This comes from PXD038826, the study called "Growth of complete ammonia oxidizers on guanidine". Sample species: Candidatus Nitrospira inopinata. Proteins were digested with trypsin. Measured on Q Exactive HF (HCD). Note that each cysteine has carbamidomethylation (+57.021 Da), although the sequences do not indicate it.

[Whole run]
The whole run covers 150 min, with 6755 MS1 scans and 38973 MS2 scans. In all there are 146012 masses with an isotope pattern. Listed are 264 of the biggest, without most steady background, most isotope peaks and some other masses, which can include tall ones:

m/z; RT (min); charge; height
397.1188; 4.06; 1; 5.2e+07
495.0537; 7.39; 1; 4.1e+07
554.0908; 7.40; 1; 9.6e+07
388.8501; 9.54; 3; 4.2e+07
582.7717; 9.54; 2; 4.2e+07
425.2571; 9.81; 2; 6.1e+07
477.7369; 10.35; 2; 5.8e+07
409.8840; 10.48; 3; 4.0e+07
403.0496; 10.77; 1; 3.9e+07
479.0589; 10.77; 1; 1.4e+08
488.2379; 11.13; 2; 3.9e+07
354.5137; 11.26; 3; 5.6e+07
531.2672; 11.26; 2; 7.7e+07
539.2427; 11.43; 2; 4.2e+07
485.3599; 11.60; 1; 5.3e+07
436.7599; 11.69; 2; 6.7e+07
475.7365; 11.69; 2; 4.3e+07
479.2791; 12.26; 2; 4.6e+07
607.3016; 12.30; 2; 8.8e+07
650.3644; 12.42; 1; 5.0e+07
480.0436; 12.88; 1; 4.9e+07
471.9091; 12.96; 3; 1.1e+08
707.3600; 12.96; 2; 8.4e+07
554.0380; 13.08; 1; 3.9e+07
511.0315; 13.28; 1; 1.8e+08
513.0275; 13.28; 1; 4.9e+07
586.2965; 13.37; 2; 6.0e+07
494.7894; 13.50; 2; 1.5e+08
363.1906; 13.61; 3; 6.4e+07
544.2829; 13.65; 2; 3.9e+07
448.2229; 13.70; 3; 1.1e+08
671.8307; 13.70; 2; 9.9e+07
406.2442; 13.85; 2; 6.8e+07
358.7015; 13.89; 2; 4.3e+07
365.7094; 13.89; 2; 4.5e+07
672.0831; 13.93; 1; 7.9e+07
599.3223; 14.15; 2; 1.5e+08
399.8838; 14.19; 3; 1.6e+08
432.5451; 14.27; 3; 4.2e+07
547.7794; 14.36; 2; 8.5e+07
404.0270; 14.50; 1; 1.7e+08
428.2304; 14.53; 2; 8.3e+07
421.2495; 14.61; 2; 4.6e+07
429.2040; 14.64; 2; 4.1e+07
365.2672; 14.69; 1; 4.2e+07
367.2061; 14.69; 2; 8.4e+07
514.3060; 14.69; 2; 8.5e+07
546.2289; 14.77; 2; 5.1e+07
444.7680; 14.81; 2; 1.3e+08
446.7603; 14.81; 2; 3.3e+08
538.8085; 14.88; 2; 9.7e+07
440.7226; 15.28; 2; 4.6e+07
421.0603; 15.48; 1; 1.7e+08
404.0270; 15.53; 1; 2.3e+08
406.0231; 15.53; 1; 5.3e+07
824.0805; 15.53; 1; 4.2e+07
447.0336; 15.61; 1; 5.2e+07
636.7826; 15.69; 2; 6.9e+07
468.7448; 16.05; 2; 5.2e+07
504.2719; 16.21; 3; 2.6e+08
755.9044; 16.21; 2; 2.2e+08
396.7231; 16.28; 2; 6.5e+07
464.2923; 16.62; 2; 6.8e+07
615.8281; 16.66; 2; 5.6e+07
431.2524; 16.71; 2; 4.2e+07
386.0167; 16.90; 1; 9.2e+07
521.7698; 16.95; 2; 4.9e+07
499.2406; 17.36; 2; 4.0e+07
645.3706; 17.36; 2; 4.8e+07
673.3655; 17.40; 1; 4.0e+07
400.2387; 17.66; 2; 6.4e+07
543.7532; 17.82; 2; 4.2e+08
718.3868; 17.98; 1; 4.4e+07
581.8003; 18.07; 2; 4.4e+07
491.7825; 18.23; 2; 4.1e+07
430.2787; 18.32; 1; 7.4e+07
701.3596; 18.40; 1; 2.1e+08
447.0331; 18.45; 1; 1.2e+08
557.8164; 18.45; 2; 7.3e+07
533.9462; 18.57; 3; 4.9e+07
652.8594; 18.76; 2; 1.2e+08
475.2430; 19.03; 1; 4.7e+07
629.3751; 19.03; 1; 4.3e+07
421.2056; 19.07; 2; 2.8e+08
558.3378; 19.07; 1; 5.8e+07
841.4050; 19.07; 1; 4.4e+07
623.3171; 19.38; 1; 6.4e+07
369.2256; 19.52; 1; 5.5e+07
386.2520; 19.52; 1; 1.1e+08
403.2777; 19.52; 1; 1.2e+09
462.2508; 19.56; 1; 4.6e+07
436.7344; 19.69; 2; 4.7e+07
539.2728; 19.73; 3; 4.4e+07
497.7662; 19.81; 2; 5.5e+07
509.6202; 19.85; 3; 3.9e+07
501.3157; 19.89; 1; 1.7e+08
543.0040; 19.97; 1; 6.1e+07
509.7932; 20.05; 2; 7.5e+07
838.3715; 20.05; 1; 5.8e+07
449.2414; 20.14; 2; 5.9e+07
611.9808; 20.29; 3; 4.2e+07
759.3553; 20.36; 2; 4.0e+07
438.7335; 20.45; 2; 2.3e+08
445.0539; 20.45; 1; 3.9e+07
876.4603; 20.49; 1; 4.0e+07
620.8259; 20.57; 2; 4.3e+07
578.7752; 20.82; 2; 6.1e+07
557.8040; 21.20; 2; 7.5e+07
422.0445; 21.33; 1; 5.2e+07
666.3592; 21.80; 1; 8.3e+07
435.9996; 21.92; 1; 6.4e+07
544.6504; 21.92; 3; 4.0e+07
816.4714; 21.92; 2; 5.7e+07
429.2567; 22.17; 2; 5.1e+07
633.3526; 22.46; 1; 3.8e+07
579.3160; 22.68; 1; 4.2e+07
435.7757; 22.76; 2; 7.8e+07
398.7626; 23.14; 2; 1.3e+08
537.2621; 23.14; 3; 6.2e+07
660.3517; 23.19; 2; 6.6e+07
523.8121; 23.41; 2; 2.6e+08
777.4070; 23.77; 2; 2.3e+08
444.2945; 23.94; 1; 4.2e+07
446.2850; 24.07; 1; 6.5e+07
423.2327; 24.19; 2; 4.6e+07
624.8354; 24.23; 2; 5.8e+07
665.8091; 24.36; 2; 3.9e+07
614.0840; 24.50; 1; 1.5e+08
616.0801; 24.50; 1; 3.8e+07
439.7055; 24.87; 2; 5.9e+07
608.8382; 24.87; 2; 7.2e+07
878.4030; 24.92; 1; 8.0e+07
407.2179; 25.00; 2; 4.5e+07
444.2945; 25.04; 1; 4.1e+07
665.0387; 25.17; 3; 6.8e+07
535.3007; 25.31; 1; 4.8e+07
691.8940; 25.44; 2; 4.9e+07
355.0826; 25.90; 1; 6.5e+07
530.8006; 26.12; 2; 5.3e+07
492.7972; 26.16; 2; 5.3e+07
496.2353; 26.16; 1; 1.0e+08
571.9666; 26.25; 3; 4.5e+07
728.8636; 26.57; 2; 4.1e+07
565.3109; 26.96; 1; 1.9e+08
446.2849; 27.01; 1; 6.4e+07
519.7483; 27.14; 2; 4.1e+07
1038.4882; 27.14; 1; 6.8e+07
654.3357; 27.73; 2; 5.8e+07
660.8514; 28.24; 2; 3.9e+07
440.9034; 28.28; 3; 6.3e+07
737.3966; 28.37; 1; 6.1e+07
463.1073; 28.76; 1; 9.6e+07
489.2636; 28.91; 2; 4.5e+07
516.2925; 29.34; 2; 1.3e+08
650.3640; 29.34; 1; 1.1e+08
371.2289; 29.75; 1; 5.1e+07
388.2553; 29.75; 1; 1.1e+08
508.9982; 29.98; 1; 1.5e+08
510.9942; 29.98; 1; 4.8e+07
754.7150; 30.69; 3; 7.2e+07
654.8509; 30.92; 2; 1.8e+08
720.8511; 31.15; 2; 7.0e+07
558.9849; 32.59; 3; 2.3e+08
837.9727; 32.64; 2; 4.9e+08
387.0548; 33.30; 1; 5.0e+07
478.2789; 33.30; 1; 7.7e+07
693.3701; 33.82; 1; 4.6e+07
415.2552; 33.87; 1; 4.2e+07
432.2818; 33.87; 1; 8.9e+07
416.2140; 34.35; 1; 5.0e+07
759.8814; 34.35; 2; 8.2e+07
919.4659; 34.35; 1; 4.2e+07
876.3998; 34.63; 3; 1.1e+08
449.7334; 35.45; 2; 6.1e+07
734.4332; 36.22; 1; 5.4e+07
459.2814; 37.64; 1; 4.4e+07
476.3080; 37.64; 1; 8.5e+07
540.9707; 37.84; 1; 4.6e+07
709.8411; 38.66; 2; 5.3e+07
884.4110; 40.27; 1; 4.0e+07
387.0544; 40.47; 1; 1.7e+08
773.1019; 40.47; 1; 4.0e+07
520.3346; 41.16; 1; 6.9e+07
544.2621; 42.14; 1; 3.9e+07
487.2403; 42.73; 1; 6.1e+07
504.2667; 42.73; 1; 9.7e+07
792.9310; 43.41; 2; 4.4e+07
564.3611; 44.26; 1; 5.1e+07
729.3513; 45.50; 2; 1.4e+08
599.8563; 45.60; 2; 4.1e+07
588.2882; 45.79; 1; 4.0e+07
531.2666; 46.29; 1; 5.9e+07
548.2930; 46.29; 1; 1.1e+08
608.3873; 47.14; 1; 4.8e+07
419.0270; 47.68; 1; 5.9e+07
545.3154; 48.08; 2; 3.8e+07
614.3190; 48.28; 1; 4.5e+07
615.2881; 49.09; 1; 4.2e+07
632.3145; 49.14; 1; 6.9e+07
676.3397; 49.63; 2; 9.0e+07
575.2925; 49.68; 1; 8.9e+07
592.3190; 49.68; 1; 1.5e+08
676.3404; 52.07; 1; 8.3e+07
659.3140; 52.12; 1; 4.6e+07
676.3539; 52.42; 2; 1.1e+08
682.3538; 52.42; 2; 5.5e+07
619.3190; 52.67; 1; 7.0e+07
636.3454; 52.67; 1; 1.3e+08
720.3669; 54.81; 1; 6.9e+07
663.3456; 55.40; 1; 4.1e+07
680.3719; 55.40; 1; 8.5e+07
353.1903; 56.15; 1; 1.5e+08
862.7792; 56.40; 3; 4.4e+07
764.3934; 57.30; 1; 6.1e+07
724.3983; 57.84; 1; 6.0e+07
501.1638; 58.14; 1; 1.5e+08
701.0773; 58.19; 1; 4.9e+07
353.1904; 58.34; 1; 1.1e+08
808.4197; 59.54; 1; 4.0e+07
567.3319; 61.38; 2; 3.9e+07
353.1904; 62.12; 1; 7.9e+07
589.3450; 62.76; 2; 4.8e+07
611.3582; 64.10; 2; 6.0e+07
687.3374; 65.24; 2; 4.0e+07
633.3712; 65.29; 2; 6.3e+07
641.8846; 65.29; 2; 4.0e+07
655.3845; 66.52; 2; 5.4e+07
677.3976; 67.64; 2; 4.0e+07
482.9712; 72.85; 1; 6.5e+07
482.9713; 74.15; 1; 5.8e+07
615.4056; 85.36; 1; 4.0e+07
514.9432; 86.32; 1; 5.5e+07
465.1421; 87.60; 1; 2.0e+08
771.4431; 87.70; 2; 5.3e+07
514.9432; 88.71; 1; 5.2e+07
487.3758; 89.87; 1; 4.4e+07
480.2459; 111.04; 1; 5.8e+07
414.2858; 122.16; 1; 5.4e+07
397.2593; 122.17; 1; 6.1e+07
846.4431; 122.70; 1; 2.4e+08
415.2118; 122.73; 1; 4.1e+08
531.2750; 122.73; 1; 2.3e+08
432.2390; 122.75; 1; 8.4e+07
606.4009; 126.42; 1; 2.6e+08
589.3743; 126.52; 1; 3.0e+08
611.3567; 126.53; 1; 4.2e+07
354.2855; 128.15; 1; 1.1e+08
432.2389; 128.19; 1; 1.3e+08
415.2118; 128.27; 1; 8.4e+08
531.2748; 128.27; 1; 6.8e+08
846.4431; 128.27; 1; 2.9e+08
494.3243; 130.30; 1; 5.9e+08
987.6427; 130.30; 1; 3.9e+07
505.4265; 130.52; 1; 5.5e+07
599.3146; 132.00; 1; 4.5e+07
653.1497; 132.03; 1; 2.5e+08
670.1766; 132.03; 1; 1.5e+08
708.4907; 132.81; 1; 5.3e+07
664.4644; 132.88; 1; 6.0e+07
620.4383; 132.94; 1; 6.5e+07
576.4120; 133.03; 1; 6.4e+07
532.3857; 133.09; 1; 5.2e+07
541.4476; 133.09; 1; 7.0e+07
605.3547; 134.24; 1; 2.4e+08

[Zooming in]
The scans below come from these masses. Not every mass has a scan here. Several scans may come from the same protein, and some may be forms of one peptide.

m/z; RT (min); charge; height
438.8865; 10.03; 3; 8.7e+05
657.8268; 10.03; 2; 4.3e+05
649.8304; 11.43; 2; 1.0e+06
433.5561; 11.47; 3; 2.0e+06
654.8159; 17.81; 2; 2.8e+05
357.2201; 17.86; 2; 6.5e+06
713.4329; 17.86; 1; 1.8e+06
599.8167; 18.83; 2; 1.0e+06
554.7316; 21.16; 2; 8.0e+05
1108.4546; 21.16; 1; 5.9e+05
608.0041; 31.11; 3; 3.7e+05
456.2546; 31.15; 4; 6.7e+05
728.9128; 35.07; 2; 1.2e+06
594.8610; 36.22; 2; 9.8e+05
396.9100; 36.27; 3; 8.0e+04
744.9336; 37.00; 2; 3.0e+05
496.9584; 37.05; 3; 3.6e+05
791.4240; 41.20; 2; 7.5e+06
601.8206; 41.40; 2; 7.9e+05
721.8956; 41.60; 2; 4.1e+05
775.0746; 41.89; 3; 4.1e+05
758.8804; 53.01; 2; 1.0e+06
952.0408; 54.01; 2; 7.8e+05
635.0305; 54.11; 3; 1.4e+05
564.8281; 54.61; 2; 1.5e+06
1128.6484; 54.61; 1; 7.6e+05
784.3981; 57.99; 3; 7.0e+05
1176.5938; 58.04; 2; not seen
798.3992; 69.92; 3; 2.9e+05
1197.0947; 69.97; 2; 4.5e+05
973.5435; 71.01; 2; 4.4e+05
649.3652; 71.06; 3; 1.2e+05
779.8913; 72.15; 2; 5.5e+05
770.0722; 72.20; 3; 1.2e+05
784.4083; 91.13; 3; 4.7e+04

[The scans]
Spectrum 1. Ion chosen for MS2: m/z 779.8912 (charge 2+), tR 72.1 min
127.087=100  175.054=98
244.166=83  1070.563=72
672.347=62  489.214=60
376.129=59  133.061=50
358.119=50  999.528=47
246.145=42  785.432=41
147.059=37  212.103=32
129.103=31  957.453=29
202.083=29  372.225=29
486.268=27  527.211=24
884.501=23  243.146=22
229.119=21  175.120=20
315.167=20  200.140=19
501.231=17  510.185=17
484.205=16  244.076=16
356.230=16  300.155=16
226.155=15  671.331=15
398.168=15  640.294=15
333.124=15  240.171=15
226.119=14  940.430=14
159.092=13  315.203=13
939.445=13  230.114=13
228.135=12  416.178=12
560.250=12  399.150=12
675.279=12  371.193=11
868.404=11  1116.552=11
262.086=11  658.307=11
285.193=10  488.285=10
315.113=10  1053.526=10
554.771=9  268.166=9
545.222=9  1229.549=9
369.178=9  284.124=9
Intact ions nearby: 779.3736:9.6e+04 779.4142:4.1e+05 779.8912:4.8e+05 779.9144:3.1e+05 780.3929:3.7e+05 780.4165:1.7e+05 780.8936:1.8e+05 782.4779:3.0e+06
Possible peptides:
1) (carb)-MSNLADVIWNGAPK (prob. 0.90)
What each peak is: b1 175.054 | y2 244.166 | y10 1070.563 | y6 672.347 | b4 489.214 | b3 376.129 | b3-H2O 358.119 | y9 999.528 | y7 785.432 | a1 147.059 | y1-H2O 129.103 | internal SN 202.083 | y4 372.225 | y5 486.268 | y8 884.501 | internal SNL 315.167 | internal NL-CO 200.140 | b2-H2O 244.076 | internal LAD 300.155 | y2-H2O 226.155 | internal GAP 226.119 | Imm-W 159.092 | y3 315.203 | internal NL 228.135 | b5 560.250 | b6 675.279 | b2 262.086

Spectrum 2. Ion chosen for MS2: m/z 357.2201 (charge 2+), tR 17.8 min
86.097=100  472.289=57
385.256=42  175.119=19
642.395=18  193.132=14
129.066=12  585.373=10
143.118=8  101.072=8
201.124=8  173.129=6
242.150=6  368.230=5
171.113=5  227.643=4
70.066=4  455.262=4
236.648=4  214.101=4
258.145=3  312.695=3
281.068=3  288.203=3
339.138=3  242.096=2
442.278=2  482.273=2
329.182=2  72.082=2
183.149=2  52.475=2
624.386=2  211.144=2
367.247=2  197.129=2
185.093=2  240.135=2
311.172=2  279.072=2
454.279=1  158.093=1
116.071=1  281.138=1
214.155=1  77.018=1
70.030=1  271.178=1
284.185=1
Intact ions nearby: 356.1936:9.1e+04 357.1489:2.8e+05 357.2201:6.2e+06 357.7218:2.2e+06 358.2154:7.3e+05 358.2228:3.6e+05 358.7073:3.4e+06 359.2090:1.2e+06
Possible peptides:
1) AGLSPLR (prob. 0.99)
What each peak is: Imm-L/I 86.097 | y4 472.289 | y3 385.256 | y1 175.119 | y6 642.395 | b2 129.066 | y5 585.373 | internal GL-CO 143.118 | a2 101.072 | internal LS 201.124 | internal LS-CO 173.129 | b3 242.150 | y3-NH3 368.230 | internal GL 171.113 | y4-H2O 2+ 227.643 | Imm-P 70.066 | y4-NH3 455.262 | y4 2+ 236.648 | internal GLS 258.145 | y6-H2O 2+ 312.695 | y2 288.203 | b4 329.182 | internal PL-CO 183.149 | y6-H2O 624.386 | internal PL 211.144 | y3-H2O 367.247 | internal SP 185.093 | internal GLS-H2O 240.135 | b4-H2O 311.172 | y4-H2O 454.279 | y1-NH3 158.093 | a3 214.155 | y2-NH3 271.178 | y5-H2O 2+ 284.185

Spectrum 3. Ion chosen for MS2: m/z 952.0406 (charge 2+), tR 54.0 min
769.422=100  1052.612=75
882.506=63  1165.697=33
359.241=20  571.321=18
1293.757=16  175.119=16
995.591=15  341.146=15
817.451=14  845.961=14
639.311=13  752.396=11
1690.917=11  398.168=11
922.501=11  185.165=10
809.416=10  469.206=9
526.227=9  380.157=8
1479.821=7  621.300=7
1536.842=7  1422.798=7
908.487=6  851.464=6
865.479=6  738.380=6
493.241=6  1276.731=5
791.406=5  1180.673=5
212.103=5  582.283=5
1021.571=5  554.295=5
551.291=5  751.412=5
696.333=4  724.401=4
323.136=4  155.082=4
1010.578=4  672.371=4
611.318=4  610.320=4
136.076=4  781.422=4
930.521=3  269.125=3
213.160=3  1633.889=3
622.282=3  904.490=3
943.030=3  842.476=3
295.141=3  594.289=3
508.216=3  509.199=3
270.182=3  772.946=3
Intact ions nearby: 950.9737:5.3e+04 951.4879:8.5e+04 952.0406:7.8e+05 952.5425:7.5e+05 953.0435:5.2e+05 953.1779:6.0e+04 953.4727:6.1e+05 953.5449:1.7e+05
Possible peptides:
1) VIGPGGEQLGILPTPDALR (prob. 0.99)
What each peak is: y7 769.422 | y10 1052.612 | y8 882.506 | y11 1165.697 | y3 359.241 | y5 571.321 | y12 1293.757 | y1 175.119 | y9 995.591 | internal PGGE 341.146 | y16 2+ 817.451 | y17 2+ 845.961 | y7-NH3 752.396 | y17 1690.917 | a2 185.165 | internal PGGEQ 469.206 | y14 1479.821 | y15 1536.842 | y13 1422.798 | b10 908.487 | b9 851.464 | y8-NH3 865.479 | b8 738.380 | y12-NH3 1276.731 | internal GPG 212.103 | b11 1021.571 | y5-NH3 554.295 | y7-H2O 751.412 | internal GP 155.082 | y6 672.371 | b7 610.320 | internal GPGG 269.125 | b2 213.160 | y16 1633.889 | precursor-H2O 2+ 943.030 | b3 270.182

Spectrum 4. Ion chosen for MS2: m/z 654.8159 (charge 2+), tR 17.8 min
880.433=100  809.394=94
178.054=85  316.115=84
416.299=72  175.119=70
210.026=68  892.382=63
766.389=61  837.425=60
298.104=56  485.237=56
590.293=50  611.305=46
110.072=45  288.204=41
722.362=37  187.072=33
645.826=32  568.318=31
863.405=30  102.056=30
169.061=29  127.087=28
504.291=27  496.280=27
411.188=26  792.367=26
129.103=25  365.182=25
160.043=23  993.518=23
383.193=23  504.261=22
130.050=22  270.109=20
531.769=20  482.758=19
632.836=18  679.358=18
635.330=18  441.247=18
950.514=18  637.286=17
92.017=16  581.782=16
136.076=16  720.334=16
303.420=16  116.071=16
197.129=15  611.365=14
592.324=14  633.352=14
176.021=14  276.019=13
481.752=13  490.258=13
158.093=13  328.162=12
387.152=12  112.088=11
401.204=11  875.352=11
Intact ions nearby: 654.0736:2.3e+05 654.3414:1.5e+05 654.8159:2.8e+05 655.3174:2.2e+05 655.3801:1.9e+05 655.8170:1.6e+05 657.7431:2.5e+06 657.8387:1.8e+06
Possible peptides:
1) EGEIASSMGTK(carb)R (prob. 0.70)
What each peak is: y8 880.433 | y7 809.394 | b3 316.115 | y1 175.119 | b3-H2O 298.104 | y11 2+ 590.293 | y6 722.362 | b2 187.072 | y8-NH3 863.405 | a1 102.056 | b2-H2O 169.061 | y4 504.291 | b4-H2O 411.188 | y7-NH3 792.367 | y9 993.518 | y5 635.330 | y11-NH3 2+ 581.782 | y1-NH3 158.093 | Imm-R-NH3 112.088 | internal EIAS 401.204

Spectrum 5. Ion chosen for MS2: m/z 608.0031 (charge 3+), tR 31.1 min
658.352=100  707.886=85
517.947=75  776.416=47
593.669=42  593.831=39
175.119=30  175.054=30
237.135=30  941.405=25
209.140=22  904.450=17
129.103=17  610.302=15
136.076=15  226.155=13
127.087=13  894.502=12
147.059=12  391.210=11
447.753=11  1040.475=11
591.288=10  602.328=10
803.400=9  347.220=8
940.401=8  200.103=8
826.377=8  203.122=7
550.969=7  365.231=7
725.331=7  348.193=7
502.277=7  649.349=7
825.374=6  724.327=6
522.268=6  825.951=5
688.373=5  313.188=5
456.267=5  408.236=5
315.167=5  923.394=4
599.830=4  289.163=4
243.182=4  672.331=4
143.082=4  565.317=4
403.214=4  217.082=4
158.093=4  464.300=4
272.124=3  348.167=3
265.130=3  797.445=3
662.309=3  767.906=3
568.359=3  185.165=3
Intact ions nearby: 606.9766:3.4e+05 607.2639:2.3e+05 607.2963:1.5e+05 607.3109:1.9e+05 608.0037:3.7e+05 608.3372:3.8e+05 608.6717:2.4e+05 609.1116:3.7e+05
Possible peptides:
1) K(carb)VHVEGAFPGVRVPMR (prob. 0.85)
What each peak is: y12 2+ 658.352 | y13 2+ 707.886 | y14 3+ 517.947 | y14 2+ 776.416 | y11 2+ 593.831 | y1 175.119 | internal VH 237.135 | internal VH-CO 209.140 | b2-H2O 2+ 127.087 | y8-NH3 894.502 | b3-NH3 391.210 | y8-NH3 2+ 447.753 | precursor-NH3 3+ 602.328 | y15 3+ 550.969 | y4 502.277 | y12-H2O 2+ 649.349 | y15 2+ 825.951 | y8 2+ 456.267 | b3 408.236 | a2 243.182 | y10 2+ 565.317 | y3 403.214 | y1-NH3 158.093 | y7-NH3 797.445 | y14-NH3 2+ 767.906

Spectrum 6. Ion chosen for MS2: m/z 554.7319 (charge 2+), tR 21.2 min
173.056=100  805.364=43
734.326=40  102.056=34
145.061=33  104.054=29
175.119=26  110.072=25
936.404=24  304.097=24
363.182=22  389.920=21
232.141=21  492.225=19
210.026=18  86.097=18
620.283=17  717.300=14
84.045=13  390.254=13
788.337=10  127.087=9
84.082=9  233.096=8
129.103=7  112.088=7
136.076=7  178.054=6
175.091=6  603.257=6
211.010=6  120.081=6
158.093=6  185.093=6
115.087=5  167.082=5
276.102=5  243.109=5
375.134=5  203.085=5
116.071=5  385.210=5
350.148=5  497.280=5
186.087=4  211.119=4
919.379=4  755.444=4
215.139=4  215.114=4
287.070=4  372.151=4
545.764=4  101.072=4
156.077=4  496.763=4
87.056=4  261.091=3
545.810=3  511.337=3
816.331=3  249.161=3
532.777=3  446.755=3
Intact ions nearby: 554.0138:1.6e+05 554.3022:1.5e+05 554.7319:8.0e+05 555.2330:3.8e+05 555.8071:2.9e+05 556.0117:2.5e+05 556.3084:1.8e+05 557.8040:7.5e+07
Possible peptides:
1) (carb)-EMANQEMGR (prob. 0.90)
What each peak is: b1 173.056 | y7 805.364 | y6 734.326 | Imm-E 102.056 | a1 145.061 | Imm-M 104.054 | y1 175.119 | y8 936.404 | b2 304.097 | y3 363.182 | y2 232.141 | y4 492.225 | y5 620.283 | y6-NH3 717.300 | Imm-E-H2O 84.045 | y7-NH3 788.337 | internal EM-CO 233.096 | Imm-R-NH3 112.088 | internal MA-CO 175.091 | y5-NH3 603.257 | y1-NH3 158.093 | a2 276.102 | internal NQ 243.109 | b3 375.134 | internal MA 203.085 | internal AN 186.087 | y8-NH3 919.379 | y2-NH3 215.114 | internal NQE 372.151 | Imm-Q 101.072 | Imm-N 87.056 | internal EM 261.091

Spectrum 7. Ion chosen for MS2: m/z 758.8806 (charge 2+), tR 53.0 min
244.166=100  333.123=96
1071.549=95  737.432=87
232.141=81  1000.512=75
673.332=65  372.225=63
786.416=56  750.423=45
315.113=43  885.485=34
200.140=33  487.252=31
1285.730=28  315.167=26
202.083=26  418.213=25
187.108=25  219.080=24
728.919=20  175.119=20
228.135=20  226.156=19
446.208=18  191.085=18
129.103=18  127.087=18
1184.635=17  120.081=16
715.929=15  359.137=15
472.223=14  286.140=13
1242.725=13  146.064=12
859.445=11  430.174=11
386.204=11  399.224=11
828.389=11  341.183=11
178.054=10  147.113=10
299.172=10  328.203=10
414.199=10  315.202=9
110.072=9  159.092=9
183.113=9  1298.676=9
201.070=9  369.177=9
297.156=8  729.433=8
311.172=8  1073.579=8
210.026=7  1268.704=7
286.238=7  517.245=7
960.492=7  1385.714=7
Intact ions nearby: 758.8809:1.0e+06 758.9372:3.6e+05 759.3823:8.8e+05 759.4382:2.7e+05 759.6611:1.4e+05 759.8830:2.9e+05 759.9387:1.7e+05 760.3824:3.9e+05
Against scan 1, this peptide measures about 42.02 Da lighter. Shared peaks include scan 1's y2, y3 and y4.
Possible peptides:
1) MSNLADVIWN(deam)GAPK (prob. 0.99)
What each peak is: y2 244.166 | b3 333.123 | y10 1071.549 | y9 1000.512 | y6 673.332 | y4 372.225 | y7 786.416 | b3-H2O 315.113 | y8 885.485 | internal NL-CO 200.140 | y5 487.252 | internal SNL 315.167 | internal SN 202.083 | a4 418.213 | b2 219.080 | internal NL 228.135 | y2-H2O 226.156 | b4 446.208 | a2 191.085 | y1-H2O 129.103 | y11 1184.635 | internal WN(deam)G 359.137 | internal IWN(deam)G 472.223 | internal ADV 286.140 | internal WN(deam)GA 430.174 | internal SNLA 386.204 | internal LADV 399.224 | y1 147.113 | internal NLA 299.172 | internal NLAD 414.199 | y3 315.202 | Imm-W 159.092 | y12 1298.676 | b2-H2O 201.070 | internal SNL-H2O 297.156 | b5 517.245 | y13 1385.714

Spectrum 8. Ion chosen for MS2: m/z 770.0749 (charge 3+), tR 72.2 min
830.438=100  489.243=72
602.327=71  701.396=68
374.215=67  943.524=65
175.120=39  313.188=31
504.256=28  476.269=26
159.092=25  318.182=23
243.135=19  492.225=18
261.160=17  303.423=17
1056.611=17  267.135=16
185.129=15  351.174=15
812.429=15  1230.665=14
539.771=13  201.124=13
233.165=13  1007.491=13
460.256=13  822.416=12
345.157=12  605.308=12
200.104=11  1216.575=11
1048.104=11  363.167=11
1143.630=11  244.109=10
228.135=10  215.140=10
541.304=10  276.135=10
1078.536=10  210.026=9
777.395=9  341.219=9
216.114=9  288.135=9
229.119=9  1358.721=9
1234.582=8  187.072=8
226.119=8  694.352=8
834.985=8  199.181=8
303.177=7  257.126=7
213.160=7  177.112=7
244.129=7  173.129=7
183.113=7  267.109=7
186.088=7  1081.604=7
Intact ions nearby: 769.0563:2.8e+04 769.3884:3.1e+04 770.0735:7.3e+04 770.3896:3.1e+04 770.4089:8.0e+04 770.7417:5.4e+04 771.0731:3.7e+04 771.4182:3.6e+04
Possible peptides:
1) LAQFSFQQGASSLLEVLDAQR (prob. 0.99)
What each peak is: y7 830.438 | y4 489.243 | y5 602.327 | y6 701.396 | y3 374.215 | y8 943.524 | y1 175.120 | b3 313.188 | internal LE 243.135 | y9 1056.611 | b2 185.129 | y7-H2O 812.429 | y11 1230.665 | internal SL 201.124 | b9 1007.491 | b4 460.256 | b7 822.416 | internal QFS-H2O 345.157 | internal AQ 200.104 | internal QFS 363.167 | y10 1143.630 | internal LE-CO 215.140 | internal QF 276.135 | b10 1078.536 | internal EV 229.119 | y13 1358.721 | b12-H2O 1234.582 | internal DA 187.072 | b6 694.352 | y2 303.177 | internal QQ 257.126 | internal VL 213.160 | internal SL-CO 173.129 | internal SL-H2O 183.113 | internal QG 186.088

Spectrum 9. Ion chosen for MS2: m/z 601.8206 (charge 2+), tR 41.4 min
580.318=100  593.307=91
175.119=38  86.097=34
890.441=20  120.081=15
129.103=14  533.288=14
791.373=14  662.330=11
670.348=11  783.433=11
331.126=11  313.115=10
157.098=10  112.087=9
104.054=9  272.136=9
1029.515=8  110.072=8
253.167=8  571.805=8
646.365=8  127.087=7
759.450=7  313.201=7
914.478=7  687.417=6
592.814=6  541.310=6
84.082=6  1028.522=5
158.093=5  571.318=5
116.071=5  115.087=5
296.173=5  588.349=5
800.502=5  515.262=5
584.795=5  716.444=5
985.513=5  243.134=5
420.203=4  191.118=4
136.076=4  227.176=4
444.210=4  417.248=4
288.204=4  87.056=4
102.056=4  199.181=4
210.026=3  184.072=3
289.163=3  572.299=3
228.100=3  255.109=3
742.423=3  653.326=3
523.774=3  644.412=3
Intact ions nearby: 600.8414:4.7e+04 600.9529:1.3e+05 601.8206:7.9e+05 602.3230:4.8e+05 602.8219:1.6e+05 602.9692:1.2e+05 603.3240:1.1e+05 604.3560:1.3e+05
Possible peptides:
1) (carb)-LRVEELMNR (prob. 0.85)
What each peak is: precursor-NH3 2+ 593.307 | y1 175.119 | Imm-L/I 86.097 | y7 890.441 | a1 129.103 | y4 533.288 | y6 791.373 | y5 662.330 | b5 670.348 | b6 783.433 | b1 157.098 | Imm-R-NH3 112.087 | Imm-M 104.054 | y2-NH3 272.136 | y8-NH3 1029.515 | b2 313.201 | b7 914.478 | precursor-H2O 2+ 592.814 | b4 541.310 | b8 1028.522 | y1-NH3 158.093 | b2-NH3 296.173 | y8-NH3 2+ 515.262 | internal EL 243.134 | y3 420.203 | Imm-N 87.056 | Imm-E 102.056 | y2 289.163 | b5-NH3 653.326 | y8 2+ 523.774

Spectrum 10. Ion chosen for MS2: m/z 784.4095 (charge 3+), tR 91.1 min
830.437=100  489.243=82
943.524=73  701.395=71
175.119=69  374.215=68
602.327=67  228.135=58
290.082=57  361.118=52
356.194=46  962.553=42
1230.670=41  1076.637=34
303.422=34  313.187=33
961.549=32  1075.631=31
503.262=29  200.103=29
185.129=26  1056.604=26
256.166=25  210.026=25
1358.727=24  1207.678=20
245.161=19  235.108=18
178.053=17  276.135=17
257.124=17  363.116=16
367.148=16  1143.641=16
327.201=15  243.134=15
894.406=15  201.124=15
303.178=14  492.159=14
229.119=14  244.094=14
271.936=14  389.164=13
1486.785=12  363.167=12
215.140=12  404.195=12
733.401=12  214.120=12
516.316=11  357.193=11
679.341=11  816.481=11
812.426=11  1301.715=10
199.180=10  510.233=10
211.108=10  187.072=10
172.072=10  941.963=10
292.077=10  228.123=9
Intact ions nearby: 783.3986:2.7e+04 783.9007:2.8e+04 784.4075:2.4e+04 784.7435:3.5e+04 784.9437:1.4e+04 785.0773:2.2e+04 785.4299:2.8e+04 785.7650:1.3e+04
Compared with scan 8, this peptide measures about 43.00 Da heavier. Recurring here: scan 8's y5, y6, y7, y8, y9, y10, y11 and y13. Shifted by that mass: scan 8's b2 to 228.135, b3 to 356.194, b4 to 503.262.
Possible peptides:
1) (carb)-LAQFSFQQGASSLLEVLDAQR (prob. 0.85)
What each peak is: y7 830.437 | y4 489.243 | y8 943.524 | y6 701.395 | y1 175.119 | y3 374.215 | y5 602.327 | b2 228.135 | b3 356.194 | y11 1230.670 | b4 503.262 | internal AQ 200.103 | y9 1056.604 | y13 1358.727 | internal FS 235.108 | internal QF 276.135 | internal QQ 257.124 | y10 1143.641 | internal LE 243.134 | internal SL 201.124 | y2 303.178 | internal EV 229.119 | y14 1486.785 | internal QFS 363.167 | internal LE-CO 215.140 | internal FQQ 404.195 | y3-NH3 357.193 | y7-H2O 812.426 | y12 1301.715 | internal QFSF 510.233 | internal EV-H2O 211.108 | internal DA 187.072

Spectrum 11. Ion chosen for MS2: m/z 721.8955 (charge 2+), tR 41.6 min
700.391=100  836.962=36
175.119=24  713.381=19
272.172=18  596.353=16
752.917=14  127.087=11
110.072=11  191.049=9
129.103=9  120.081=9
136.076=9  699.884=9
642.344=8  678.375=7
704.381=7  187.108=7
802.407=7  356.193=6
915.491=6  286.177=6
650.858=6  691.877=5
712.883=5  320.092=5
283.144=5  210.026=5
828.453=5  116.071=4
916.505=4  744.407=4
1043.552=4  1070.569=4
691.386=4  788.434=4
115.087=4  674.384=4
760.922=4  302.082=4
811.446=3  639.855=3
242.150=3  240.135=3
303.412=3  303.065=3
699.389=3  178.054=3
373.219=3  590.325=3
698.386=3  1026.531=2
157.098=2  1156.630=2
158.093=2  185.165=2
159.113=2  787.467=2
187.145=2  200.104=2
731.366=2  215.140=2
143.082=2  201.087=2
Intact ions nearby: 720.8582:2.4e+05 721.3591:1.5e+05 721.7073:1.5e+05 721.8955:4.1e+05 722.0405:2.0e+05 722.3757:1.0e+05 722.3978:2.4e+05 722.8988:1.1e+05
Possible peptides:
1) (carb)-VPMREISLTPTR (prob. 0.90)
What each peak is: y1 175.119 | precursor-NH3 2+ 713.381 | y11-NH3 2+ 642.344 | y3-NH3 356.193 | y11 2+ 650.858 | precursor-H2O 2+ 712.883 | y8 916.505 | b9 1070.569 | a1 115.087 | y6 674.384 | b2 240.135 | y3 373.219 | y1-NH3 158.093 | y7 787.467 | b1 143.082

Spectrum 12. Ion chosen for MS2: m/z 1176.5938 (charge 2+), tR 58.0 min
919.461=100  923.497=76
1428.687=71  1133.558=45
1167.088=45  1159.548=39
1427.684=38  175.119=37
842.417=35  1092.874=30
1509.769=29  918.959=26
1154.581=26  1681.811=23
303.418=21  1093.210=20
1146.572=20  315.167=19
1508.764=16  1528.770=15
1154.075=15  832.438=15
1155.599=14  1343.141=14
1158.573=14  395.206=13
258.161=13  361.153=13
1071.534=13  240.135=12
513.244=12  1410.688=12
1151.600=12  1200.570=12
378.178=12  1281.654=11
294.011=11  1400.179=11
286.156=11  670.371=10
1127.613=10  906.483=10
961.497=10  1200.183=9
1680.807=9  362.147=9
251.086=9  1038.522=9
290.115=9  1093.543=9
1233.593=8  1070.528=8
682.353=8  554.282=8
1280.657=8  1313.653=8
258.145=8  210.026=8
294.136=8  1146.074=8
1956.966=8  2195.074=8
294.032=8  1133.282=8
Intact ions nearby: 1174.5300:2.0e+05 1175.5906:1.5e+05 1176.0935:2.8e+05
Possible peptides:
1) WVLDRGDVEELDQITSVYGR picked at isotope +2 (prob. 0.99)
What each peak is: y16 2+ iso1 919.461 | y8 923.497 | b12 iso1 1428.687 | b12 1427.684 | y1 175.119 | b7 842.417 | y13 iso1 1509.769 | y16 2+ 918.959 | y15 iso1 1681.811 | y13 1508.764 | y3 395.206 | a2 258.161 | b9 iso1 1071.534 | y10 1151.600 | y3-NH3 378.178 | y11 iso1 1281.654 | b2 286.156 | b5 670.371 | y15 1680.807 | y9 1038.522 | b9 1070.528 | y6 682.353 | y11 1280.657

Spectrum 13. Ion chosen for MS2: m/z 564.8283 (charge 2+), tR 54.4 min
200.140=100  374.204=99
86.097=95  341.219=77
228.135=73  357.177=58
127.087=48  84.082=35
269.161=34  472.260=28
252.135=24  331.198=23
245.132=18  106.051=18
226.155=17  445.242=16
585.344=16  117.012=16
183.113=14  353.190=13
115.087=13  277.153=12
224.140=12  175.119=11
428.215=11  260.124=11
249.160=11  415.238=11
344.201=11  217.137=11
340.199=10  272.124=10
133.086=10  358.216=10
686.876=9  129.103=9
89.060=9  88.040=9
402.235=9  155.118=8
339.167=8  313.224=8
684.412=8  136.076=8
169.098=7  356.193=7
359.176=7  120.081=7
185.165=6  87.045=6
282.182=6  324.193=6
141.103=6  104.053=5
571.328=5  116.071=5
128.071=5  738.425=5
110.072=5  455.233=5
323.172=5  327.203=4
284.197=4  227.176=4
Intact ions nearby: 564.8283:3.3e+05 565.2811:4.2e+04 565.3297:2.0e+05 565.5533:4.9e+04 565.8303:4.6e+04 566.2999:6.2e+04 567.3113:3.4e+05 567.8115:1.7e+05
Possible peptides:
1) NLIMIVAPK(carb)S (prob. 0.90)
What each peak is: a2 200.140 | y3 374.204 | Imm-L/I 86.097 | b3 341.219 | b2 228.135 | y3-NH3 357.177 | internal PK(carb) 269.161 | b4 472.260 | internal IM 245.132 | y1 106.051 | y4 445.242 | b5 585.344 | y2 277.153 | y4-NH3 428.215 | y2-NH3 260.124 | internal MIVA 415.238 | internal MIV 344.201 | internal IM-CO 217.137 | internal APK(carb) 340.199 | internal LIM 358.216 | y1-H2O 88.040 | a3 313.224 | b6 684.412 | internal AP 169.098 | y3-H2O 356.193 | b3-NH3 324.193 | internal AP-CO 141.103 | Imm-M 104.053 | b7-NH3 738.425 | b4-NH3 455.233 | internal IVA 284.197 | internal LI 227.176

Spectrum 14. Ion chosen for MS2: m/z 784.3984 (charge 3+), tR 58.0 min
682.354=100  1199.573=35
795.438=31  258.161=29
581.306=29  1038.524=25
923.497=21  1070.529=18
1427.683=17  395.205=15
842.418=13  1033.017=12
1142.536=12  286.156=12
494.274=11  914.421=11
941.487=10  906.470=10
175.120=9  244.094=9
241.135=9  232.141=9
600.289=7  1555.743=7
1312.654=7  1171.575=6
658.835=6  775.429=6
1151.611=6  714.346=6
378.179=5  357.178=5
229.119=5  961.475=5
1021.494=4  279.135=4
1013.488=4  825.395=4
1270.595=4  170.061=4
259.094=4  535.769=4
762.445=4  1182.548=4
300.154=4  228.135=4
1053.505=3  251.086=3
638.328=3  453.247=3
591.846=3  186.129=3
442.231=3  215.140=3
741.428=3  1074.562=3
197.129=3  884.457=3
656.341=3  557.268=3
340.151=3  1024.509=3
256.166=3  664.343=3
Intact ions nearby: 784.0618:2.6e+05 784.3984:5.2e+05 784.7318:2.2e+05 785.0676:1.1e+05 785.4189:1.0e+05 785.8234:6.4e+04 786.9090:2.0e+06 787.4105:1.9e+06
Possible peptides:
1) WVLDRGDVEELDQITSVYGR picked at isotope +1 (prob. 0.99)
What each peak is: y6 682.354 | b10 1199.573 | y7 795.438 | a2 258.161 | y5 581.306 | y9 1038.524 | y8 923.497 | b9 1070.529 | b12 1427.683 | y3 395.205 | b7 842.418 | y18 2+ 1033.017 | b2 286.156 | y4 494.274 | b8 941.487 | y8-NH3 906.470 | y1 175.120 | internal DQ 244.094 | y2 232.141 | b10 2+ 600.289 | b13 1555.743 | b11 1312.654 | a10 1171.575 | y10 1151.611 | b12 2+ 714.346 | y3-NH3 378.179 | internal LDQ 357.178 | internal LD 229.119 | y9-NH3 1021.494 | b7-NH3 825.395 | internal EE 259.094 | b9 2+ 535.769 | b10-NH3 1182.548 | b9-NH3 1053.505 | y8-H2O 2+ 453.247 | internal IT 215.140 | internal IT-H2O 197.129 | y18-NH3 2+ 1024.509 | y6-H2O 664.343

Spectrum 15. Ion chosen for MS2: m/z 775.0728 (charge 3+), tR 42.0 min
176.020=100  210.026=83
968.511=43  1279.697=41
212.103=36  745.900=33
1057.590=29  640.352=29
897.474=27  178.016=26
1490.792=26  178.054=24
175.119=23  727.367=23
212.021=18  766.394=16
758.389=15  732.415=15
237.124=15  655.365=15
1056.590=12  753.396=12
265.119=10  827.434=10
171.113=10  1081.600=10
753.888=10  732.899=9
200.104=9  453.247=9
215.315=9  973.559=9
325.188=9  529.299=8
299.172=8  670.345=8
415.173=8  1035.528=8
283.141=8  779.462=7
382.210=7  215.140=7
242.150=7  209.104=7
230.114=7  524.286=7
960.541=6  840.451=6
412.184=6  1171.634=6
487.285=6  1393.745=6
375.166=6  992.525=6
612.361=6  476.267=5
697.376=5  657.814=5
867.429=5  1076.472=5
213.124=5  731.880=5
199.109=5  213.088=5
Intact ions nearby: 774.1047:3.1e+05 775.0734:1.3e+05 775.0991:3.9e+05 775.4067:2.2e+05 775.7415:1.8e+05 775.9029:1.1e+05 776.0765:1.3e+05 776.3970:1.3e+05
Possible peptides:
1) GLQTAAGAYPNPTIAGLGGHGMLR (prob. 0.99)
What each peak is: y10 968.511 | y13 1279.697 | y15 2+ 745.900 | y13 2+ 640.352 | y9 897.474 | y15 1490.792 | y1 175.119 | y7 727.367 | y16 2+ 827.434 | b2 171.113 | y11 1081.600 | internal AAG 200.104 | b5-H2O 453.247 | b3 299.172 | b4-H2O 382.210 | internal IAG 242.150 | b6-H2O 524.286 | y8 840.451 | y14 1393.745 | internal YPN 375.166 | y4 476.267 | y14 2+ 697.376

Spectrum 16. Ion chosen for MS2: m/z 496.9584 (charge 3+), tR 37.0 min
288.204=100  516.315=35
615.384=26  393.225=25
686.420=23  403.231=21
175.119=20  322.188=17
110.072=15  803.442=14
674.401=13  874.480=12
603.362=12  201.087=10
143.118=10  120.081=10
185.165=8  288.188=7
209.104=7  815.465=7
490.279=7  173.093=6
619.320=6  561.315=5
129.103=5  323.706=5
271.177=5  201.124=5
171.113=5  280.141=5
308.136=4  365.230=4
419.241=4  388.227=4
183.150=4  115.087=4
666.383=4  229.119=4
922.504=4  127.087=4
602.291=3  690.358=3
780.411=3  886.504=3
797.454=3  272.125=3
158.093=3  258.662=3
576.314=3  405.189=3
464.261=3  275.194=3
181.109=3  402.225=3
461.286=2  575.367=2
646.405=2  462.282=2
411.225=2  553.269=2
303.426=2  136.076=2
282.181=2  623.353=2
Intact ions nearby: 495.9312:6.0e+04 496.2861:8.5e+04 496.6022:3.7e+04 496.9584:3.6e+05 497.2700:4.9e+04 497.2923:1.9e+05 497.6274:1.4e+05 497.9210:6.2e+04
Possible peptides:
1) LAHAPIAEAVIDIR (prob. 0.99)
What each peak is: y2 288.204 | y4 516.315 | y5 615.384 | b4 393.225 | y6 686.420 | y3 403.231 | y1 175.119 | b3 322.188 | Imm-H 110.072 | b8 803.442 | b7 674.401 | b9 874.480 | b6 603.362 | internal AE 201.087 | internal AV-CO 143.118 | internal AH 209.104 | y7 815.465 | b5 490.279 | internal AE-CO 173.093 | y2-NH3 271.177 | internal ID-CO 201.124 | internal AV 171.113 | internal AHA 280.141 | a4 365.230 | internal HAPI 419.241 | internal ID 229.119 | y8 886.504 | y7-H2O 797.454 | internal AEA 272.125 | y1-NH3 158.093 | y4 2+ 258.662 | internal AH-CO 181.109 | b8 2+ 402.225 | a6 575.367 | a7 646.405 | a5 462.282 | internal PIAE 411.225 | internal API 282.181

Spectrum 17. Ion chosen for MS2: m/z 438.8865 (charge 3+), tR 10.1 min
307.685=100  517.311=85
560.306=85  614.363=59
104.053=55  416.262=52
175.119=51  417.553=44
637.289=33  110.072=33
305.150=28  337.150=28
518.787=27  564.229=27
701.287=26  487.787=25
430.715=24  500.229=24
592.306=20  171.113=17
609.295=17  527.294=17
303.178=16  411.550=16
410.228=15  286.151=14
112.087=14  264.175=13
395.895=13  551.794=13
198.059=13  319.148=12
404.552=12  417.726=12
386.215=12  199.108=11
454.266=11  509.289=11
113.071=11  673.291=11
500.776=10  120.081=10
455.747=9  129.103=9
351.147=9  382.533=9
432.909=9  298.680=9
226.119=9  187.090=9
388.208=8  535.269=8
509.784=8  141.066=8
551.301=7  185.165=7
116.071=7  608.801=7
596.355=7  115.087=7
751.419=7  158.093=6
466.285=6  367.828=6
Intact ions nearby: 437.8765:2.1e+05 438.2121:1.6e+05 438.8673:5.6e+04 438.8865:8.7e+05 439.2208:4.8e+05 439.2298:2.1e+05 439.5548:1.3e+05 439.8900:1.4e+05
Possible peptides:
1) MM(ox)ERHPTIQR (prob. 0.85)
2) M(ox)MERHPTIQR (prob. 0.15)
The site of the modification is ambiguous.
What each peak is (best match): y5 2+ 307.685 | y4 517.311 | y9-CH4SO 2+ 560.306 | y5 614.363 | Imm-M 104.053 | y3 416.262 | y1 175.119 | precursor-CH4SO 3+ 417.553 | b5-CH4SO 637.289 | Imm-H 110.072 | y8 2+ 518.787 | b4 564.229 | b5 701.287 | b4-CH4SO 500.229 | y9 2+ 592.306 | internal PT-CO 171.113 | y2 303.178 | y2-NH3 286.151 | Imm-R-NH3 112.087 | internal PT 199.108 | y7 2+ 454.266 | a5 673.291 | b5 2+ 351.147 | y5-H2O 2+ 298.680 | y8-H2O 2+ 509.784 | y5-H2O 596.355 | y6 751.419 | y1-NH3 158.093

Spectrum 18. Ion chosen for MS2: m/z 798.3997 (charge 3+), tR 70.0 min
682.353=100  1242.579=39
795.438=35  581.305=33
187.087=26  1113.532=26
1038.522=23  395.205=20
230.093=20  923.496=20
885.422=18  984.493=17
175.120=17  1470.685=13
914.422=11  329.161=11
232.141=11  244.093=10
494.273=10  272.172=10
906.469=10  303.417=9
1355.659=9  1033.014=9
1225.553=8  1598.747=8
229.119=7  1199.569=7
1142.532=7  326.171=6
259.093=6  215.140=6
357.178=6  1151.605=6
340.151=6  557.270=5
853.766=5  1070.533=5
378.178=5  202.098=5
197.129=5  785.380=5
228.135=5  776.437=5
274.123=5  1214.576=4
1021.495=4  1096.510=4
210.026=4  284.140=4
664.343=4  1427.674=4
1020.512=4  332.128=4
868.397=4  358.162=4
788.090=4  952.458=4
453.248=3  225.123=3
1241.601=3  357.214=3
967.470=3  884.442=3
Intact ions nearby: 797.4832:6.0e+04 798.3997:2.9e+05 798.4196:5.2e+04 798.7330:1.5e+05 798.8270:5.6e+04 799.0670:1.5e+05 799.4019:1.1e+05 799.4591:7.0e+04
Possible peptides:
1) (carb)-WVLDRGDVEELDQITSVYGR (prob. 0.85)
What each peak is: y6 682.353 | b10 1242.579 | y7 795.438 | y5 581.305 | b9 1113.532 | y9 1038.522 | y3 395.205 | b1 230.093 | y8 923.496 | b7 885.422 | b8 984.493 | y1 175.120 | b12 1470.685 | b2 329.161 | y2 232.141 | internal DQ 244.093 | y4 494.273 | y8-NH3 906.469 | b11 1355.659 | y18 2+ 1033.014 | b10-NH3 1225.553 | b13 1598.747 | internal LD 229.119 | internal EE 259.093 | internal IT 215.140 | internal LDQ 357.178 | y10 1151.605 | internal VEE-H2O 340.151 | b4 557.270 | y3-NH3 378.178 | a1 202.098 | internal IT-H2O 197.129 | a10 1214.576 | y9-NH3 1021.495 | b9-NH3 1096.510 | y6-H2O 664.343 | y9-H2O 1020.512 | b7-NH3 868.397 | internal VEE 358.162 | y8-H2O 2+ 453.248 | b8-NH3 967.470

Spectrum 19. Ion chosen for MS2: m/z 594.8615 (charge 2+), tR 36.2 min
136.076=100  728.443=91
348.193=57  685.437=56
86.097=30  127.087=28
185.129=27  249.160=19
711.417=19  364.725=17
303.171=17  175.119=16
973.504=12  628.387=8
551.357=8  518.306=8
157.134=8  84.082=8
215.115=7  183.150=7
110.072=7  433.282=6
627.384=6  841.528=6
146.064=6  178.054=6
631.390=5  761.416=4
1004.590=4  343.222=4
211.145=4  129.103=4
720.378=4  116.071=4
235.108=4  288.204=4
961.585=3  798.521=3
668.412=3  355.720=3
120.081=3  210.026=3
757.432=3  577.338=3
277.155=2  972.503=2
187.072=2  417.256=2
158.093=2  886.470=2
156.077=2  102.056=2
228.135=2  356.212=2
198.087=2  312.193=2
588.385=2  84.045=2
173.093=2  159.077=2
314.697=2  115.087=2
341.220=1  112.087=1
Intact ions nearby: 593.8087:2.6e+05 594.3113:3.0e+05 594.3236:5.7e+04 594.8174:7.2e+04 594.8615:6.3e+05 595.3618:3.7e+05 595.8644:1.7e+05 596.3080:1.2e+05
Possible peptides:
1) LAYIPLTAK(carb)R (prob. 0.90)
What each peak is: Imm-Y 136.076 | y6 728.443 | b3 348.193 | Imm-L/I 86.097 | b2 185.129 | internal YI-CO 249.160 | y6-NH3 711.417 | y6 2+ 364.725 | y1 175.119 | y4 518.306 | a2 157.134 | internal IP-CO 183.150 | y7 841.528 | y5 631.390 | y8 1004.590 | internal IP 211.145 | internal AY 235.108 | y6-H2O 2+ 355.720 | internal YI 277.155 | y3 417.256 | y1-NH3 158.093 | y6-NH3 2+ 356.212 | internal PLT 312.193 | internal TA 173.093 | Imm-R-NH3 112.087

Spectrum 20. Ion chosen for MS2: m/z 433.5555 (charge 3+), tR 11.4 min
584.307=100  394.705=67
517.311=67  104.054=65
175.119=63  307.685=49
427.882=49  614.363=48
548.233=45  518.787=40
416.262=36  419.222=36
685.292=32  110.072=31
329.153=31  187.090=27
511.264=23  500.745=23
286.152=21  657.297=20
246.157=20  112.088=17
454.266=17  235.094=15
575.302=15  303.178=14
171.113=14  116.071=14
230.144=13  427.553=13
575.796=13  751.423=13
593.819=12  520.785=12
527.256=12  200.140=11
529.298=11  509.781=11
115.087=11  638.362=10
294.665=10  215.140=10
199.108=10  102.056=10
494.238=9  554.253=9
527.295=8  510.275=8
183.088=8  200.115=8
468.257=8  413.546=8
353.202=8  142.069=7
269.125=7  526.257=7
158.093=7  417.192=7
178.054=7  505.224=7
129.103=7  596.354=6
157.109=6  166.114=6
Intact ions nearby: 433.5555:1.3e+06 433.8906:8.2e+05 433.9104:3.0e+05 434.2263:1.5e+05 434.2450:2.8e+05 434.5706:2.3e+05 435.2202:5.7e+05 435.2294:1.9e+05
Relative to scan 17, this peptide measures about 15.99 Da lighter. The peaks in common include scan 17's y2, y3, y4, y5, y5 2+, y6, y7 2+ and y8 2+. Moved by the same mass, divided by the ion's charge: scan 17's b4 to 548.233, b5 to 685.292, y9 2+ to 584.307.
Possible peptides:
1) MMERHPTIQR (prob. 0.99)
What each peak is: y9 2+ 584.307 | y4 517.311 | Imm-M 104.054 | y1 175.119 | y5 2+ 307.685 | precursor-NH3 3+ 427.882 | y5 614.363 | b4 548.233 | y8 2+ 518.787 | y3 416.262 | b5 685.292 | Imm-H 110.072 | y2-NH3 286.152 | a5 657.297 | Imm-R-NH3 112.088 | y7 2+ 454.266 | a2 235.094 | y9-H2O 2+ 575.302 | y2 303.178 | internal PT-CO 171.113 | precursor-H2O 3+ 427.553 | y9-NH3 2+ 575.796 | y6 751.423 | y8-H2O 2+ 509.781 | internal TI 215.140 | internal PT 199.108 | Imm-E 102.056 | b9-NH3 2+ 554.253 | y8-NH3 2+ 510.275 | y1-NH3 158.093 | internal MER 417.192 | y5-H2O 596.354 | y1-H2O 157.109

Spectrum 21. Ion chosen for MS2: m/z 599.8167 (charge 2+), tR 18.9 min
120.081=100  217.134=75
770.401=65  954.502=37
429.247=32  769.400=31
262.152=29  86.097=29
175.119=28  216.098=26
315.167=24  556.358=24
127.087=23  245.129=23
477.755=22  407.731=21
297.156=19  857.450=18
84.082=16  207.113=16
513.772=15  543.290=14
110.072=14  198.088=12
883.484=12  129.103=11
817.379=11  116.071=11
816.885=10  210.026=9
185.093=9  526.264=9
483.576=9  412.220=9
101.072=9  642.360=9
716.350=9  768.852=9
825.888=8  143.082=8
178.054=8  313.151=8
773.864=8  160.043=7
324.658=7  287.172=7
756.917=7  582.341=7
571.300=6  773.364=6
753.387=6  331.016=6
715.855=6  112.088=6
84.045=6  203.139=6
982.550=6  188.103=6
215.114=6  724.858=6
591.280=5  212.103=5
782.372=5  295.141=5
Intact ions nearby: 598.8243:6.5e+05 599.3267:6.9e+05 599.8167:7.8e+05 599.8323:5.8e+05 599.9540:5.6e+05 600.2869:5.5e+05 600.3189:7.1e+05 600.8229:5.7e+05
Possible peptides:
1) PFPSQVNPNAK (prob. 0.99)
What each peak is: Imm-F 120.081 | a2 217.134 | y9 954.502 | y4 429.247 | internal SQ 216.098 | y3-NH3 315.167 | b2 245.129 | y9 2+ 477.755 | y8 857.450 | Imm-K-NH3 84.082 | y5 543.290 | internal SQ-H2O 198.088 | y1-H2O 129.103 | internal PS 185.093 | y5-NH3 526.264 | y4-NH3 412.220 | Imm-Q 101.072 | y6 642.360 | internal PSQ 313.151 | y7-NH3 753.387 | Imm-Q-NH3 84.045 | internal SQ-CO 188.103 | internal NP 212.103 | internal PSQ-H2O 295.141

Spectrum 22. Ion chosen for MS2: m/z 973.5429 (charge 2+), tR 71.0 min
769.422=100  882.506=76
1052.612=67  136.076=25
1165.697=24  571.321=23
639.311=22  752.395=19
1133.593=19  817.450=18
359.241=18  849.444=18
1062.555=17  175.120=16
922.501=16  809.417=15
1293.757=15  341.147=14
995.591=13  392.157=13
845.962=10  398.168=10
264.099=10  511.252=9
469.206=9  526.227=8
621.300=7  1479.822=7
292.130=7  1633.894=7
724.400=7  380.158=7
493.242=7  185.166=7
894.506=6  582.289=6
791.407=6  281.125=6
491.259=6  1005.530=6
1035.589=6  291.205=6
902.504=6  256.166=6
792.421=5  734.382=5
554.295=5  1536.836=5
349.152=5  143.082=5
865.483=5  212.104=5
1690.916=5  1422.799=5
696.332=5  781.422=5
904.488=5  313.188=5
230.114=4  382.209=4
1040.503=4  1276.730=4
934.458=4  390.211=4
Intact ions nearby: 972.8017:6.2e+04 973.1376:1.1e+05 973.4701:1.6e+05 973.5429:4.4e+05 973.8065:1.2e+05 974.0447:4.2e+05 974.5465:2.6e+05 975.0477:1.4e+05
Compared with scan 3, the neutral mass is about 43.00 Da heavier. Shared peaks include scan 3's y12, y13, y14, y15, y16, y16 2+, y17 and y17 2+. Moved by the same mass: scan 3's b2 to 256.166, b3 to 313.188.
Possible peptides:
1) (carb)-VIGPGGEQLGILPTPDALR (prob. 0.85)
What each peak is: y7 769.422 | y8 882.506 | y10 1052.612 | y11 1165.697 | y5 571.321 | y7-NH3 752.395 | y16 2+ 817.450 | y3 359.241 | y1 175.120 | y12 1293.757 | internal PGGE 341.147 | y9 995.591 | y17 2+ 845.962 | internal PGGEQ 469.206 | y14 1479.822 | y16 1633.894 | internal PGGEQL 582.289 | y10-NH3 1035.589 | y18 2+ 902.504 | b2 256.166 | y5-NH3 554.295 | y15 1536.836 | b1 143.082 | y8-NH3 865.483 | internal GPG 212.104 | y17 1690.916 | y13 1422.799 | b3 313.188 | y12-NH3 1276.730 | b10-NH3 934.458

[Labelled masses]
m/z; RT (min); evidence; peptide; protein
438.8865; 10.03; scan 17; MM(ox)ERHPTIQR (site uncertain); Putative Heavy metal efflux system, outer membrane lipoprotein (A0A0S4KY09)
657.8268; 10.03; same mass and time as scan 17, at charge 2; MM(ox)ERHPTIQR (site uncertain); Putative Heavy metal efflux system, outer membrane lipoprotein (A0A0S4KY09)
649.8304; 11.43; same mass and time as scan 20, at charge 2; MMERHPTIQR; Putative Heavy metal efflux system, outer membrane lipoprotein (A0A0S4KY09)
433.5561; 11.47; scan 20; MMERHPTIQR; Putative Heavy metal efflux system, outer membrane lipoprotein (A0A0S4KY09)
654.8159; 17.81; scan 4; EGEIASSMGTK(carb)R (uncertain); Putative Heavy metal efflux system, outer membrane lipoprotein (A0A0S4KY09), if the peptide is right
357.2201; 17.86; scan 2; AGLSPLR; thiC
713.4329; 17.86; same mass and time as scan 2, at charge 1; AGLSPLR; thiC
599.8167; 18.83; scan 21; PFPSQVNPNAK; amoC3
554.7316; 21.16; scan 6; (carb)-EMANQEMGR; infC
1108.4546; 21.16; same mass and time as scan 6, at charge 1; (carb)-EMANQEMGR; infC
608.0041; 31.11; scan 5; K(carb)VHVEGAFPGVRVPMR; thiC
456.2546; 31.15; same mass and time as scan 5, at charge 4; K(carb)VHVEGAFPGVRVPMR; thiC
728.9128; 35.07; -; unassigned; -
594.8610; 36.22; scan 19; LAYIPLTAK(carb)R; thiC
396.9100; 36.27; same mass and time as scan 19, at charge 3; LAYIPLTAK(carb)R; thiC
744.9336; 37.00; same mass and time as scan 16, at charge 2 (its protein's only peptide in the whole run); LAHAPIAEAVIDIR; TIGR04255 family protein (A0A0S4KPN2) (rests on one peptide)
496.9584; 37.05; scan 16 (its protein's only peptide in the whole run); LAHAPIAEAVIDIR; TIGR04255 family protein (A0A0S4KPN2) (rests on one peptide)
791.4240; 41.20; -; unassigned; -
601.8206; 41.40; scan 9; (carb)-LRVEELMNR; Putative Heavy metal efflux system, outer membrane lipoprotein (A0A0S4KY09)
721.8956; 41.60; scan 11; (carb)-VPMREISLTPTR; thiC
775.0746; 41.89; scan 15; GLQTAAGAYPNPTIAGLGGHGMLR; Putative Heavy metal efflux system, outer membrane lipoprotein (A0A0S4KY09)
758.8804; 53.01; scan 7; MSNLADVIWN(deam)GAPK; amoC3
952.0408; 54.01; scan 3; VIGPGGEQLGILPTPDALR; infC
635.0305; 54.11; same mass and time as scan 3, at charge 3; VIGPGGEQLGILPTPDALR; infC
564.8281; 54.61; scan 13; NLIMIVAPK(carb)S; infC
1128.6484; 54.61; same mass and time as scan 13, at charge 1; NLIMIVAPK(carb)S; infC
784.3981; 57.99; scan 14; WVLDRGDVEELDQITSVYGR picked at isotope +1; thiC
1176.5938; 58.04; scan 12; WVLDRGDVEELDQITSVYGR picked at isotope +2; thiC
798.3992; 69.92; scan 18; (carb)-WVLDRGDVEELDQITSVYGR; thiC
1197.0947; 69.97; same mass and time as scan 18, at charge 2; (carb)-WVLDRGDVEELDQITSVYGR; thiC
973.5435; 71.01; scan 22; (carb)-VIGPGGEQLGILPTPDALR; infC
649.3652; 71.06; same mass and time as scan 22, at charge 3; (carb)-VIGPGGEQLGILPTPDALR; infC
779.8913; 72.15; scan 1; (carb)-MSNLADVIWNGAPK; amoC3
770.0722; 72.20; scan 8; LAQFSFQQGASSLLEVLDAQR; Putative Heavy metal efflux system, outer membrane lipoprotein (A0A0S4KY09)
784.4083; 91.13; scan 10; (carb)-LAQFSFQQGASSLLEVLDAQR; Putative Heavy metal efflux system, outer membrane lipoprotein (A0A0S4KY09)

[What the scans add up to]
- Scans 1, 7 and 21: 2 peptides of Ammonia monooxygenase, subunit C (amoC3, A0A0S4KQV9, Candidatus Nitrospira). These scans cover residues 238-251 and 256-266 of its 269 residues.
- Scans 2, 5, 11, 12, 14, 18 and 19: 5 peptides of Phosphomethylpyrimidine synthase (thiC, A0A0S4KUR0, Candidatus Nitrospira). These scans cover residues 38-61, 94-100, 103-122 and 348-357 of its 642 residues.
- Scans 3, 6, 13 and 22: 3 peptides of Translation initiation factor IF-3 (infC, A0A0S4KP67, Candidatus Nitrospira). These scans cover residues 12-30, 120-128 and 154-163 of its 163 residues.
- Scans 8, 9, 10, 15, 17 and 20: 4 peptides of Putative Heavy metal efflux system, outer membrane lipoprotein (NITINOP_2328, A0A0S4KY09, Candidatus Nitrospira). These scans cover residues 65-88, 248-266 and 378-398 of its 429 residues. Scan 4 may belong here too.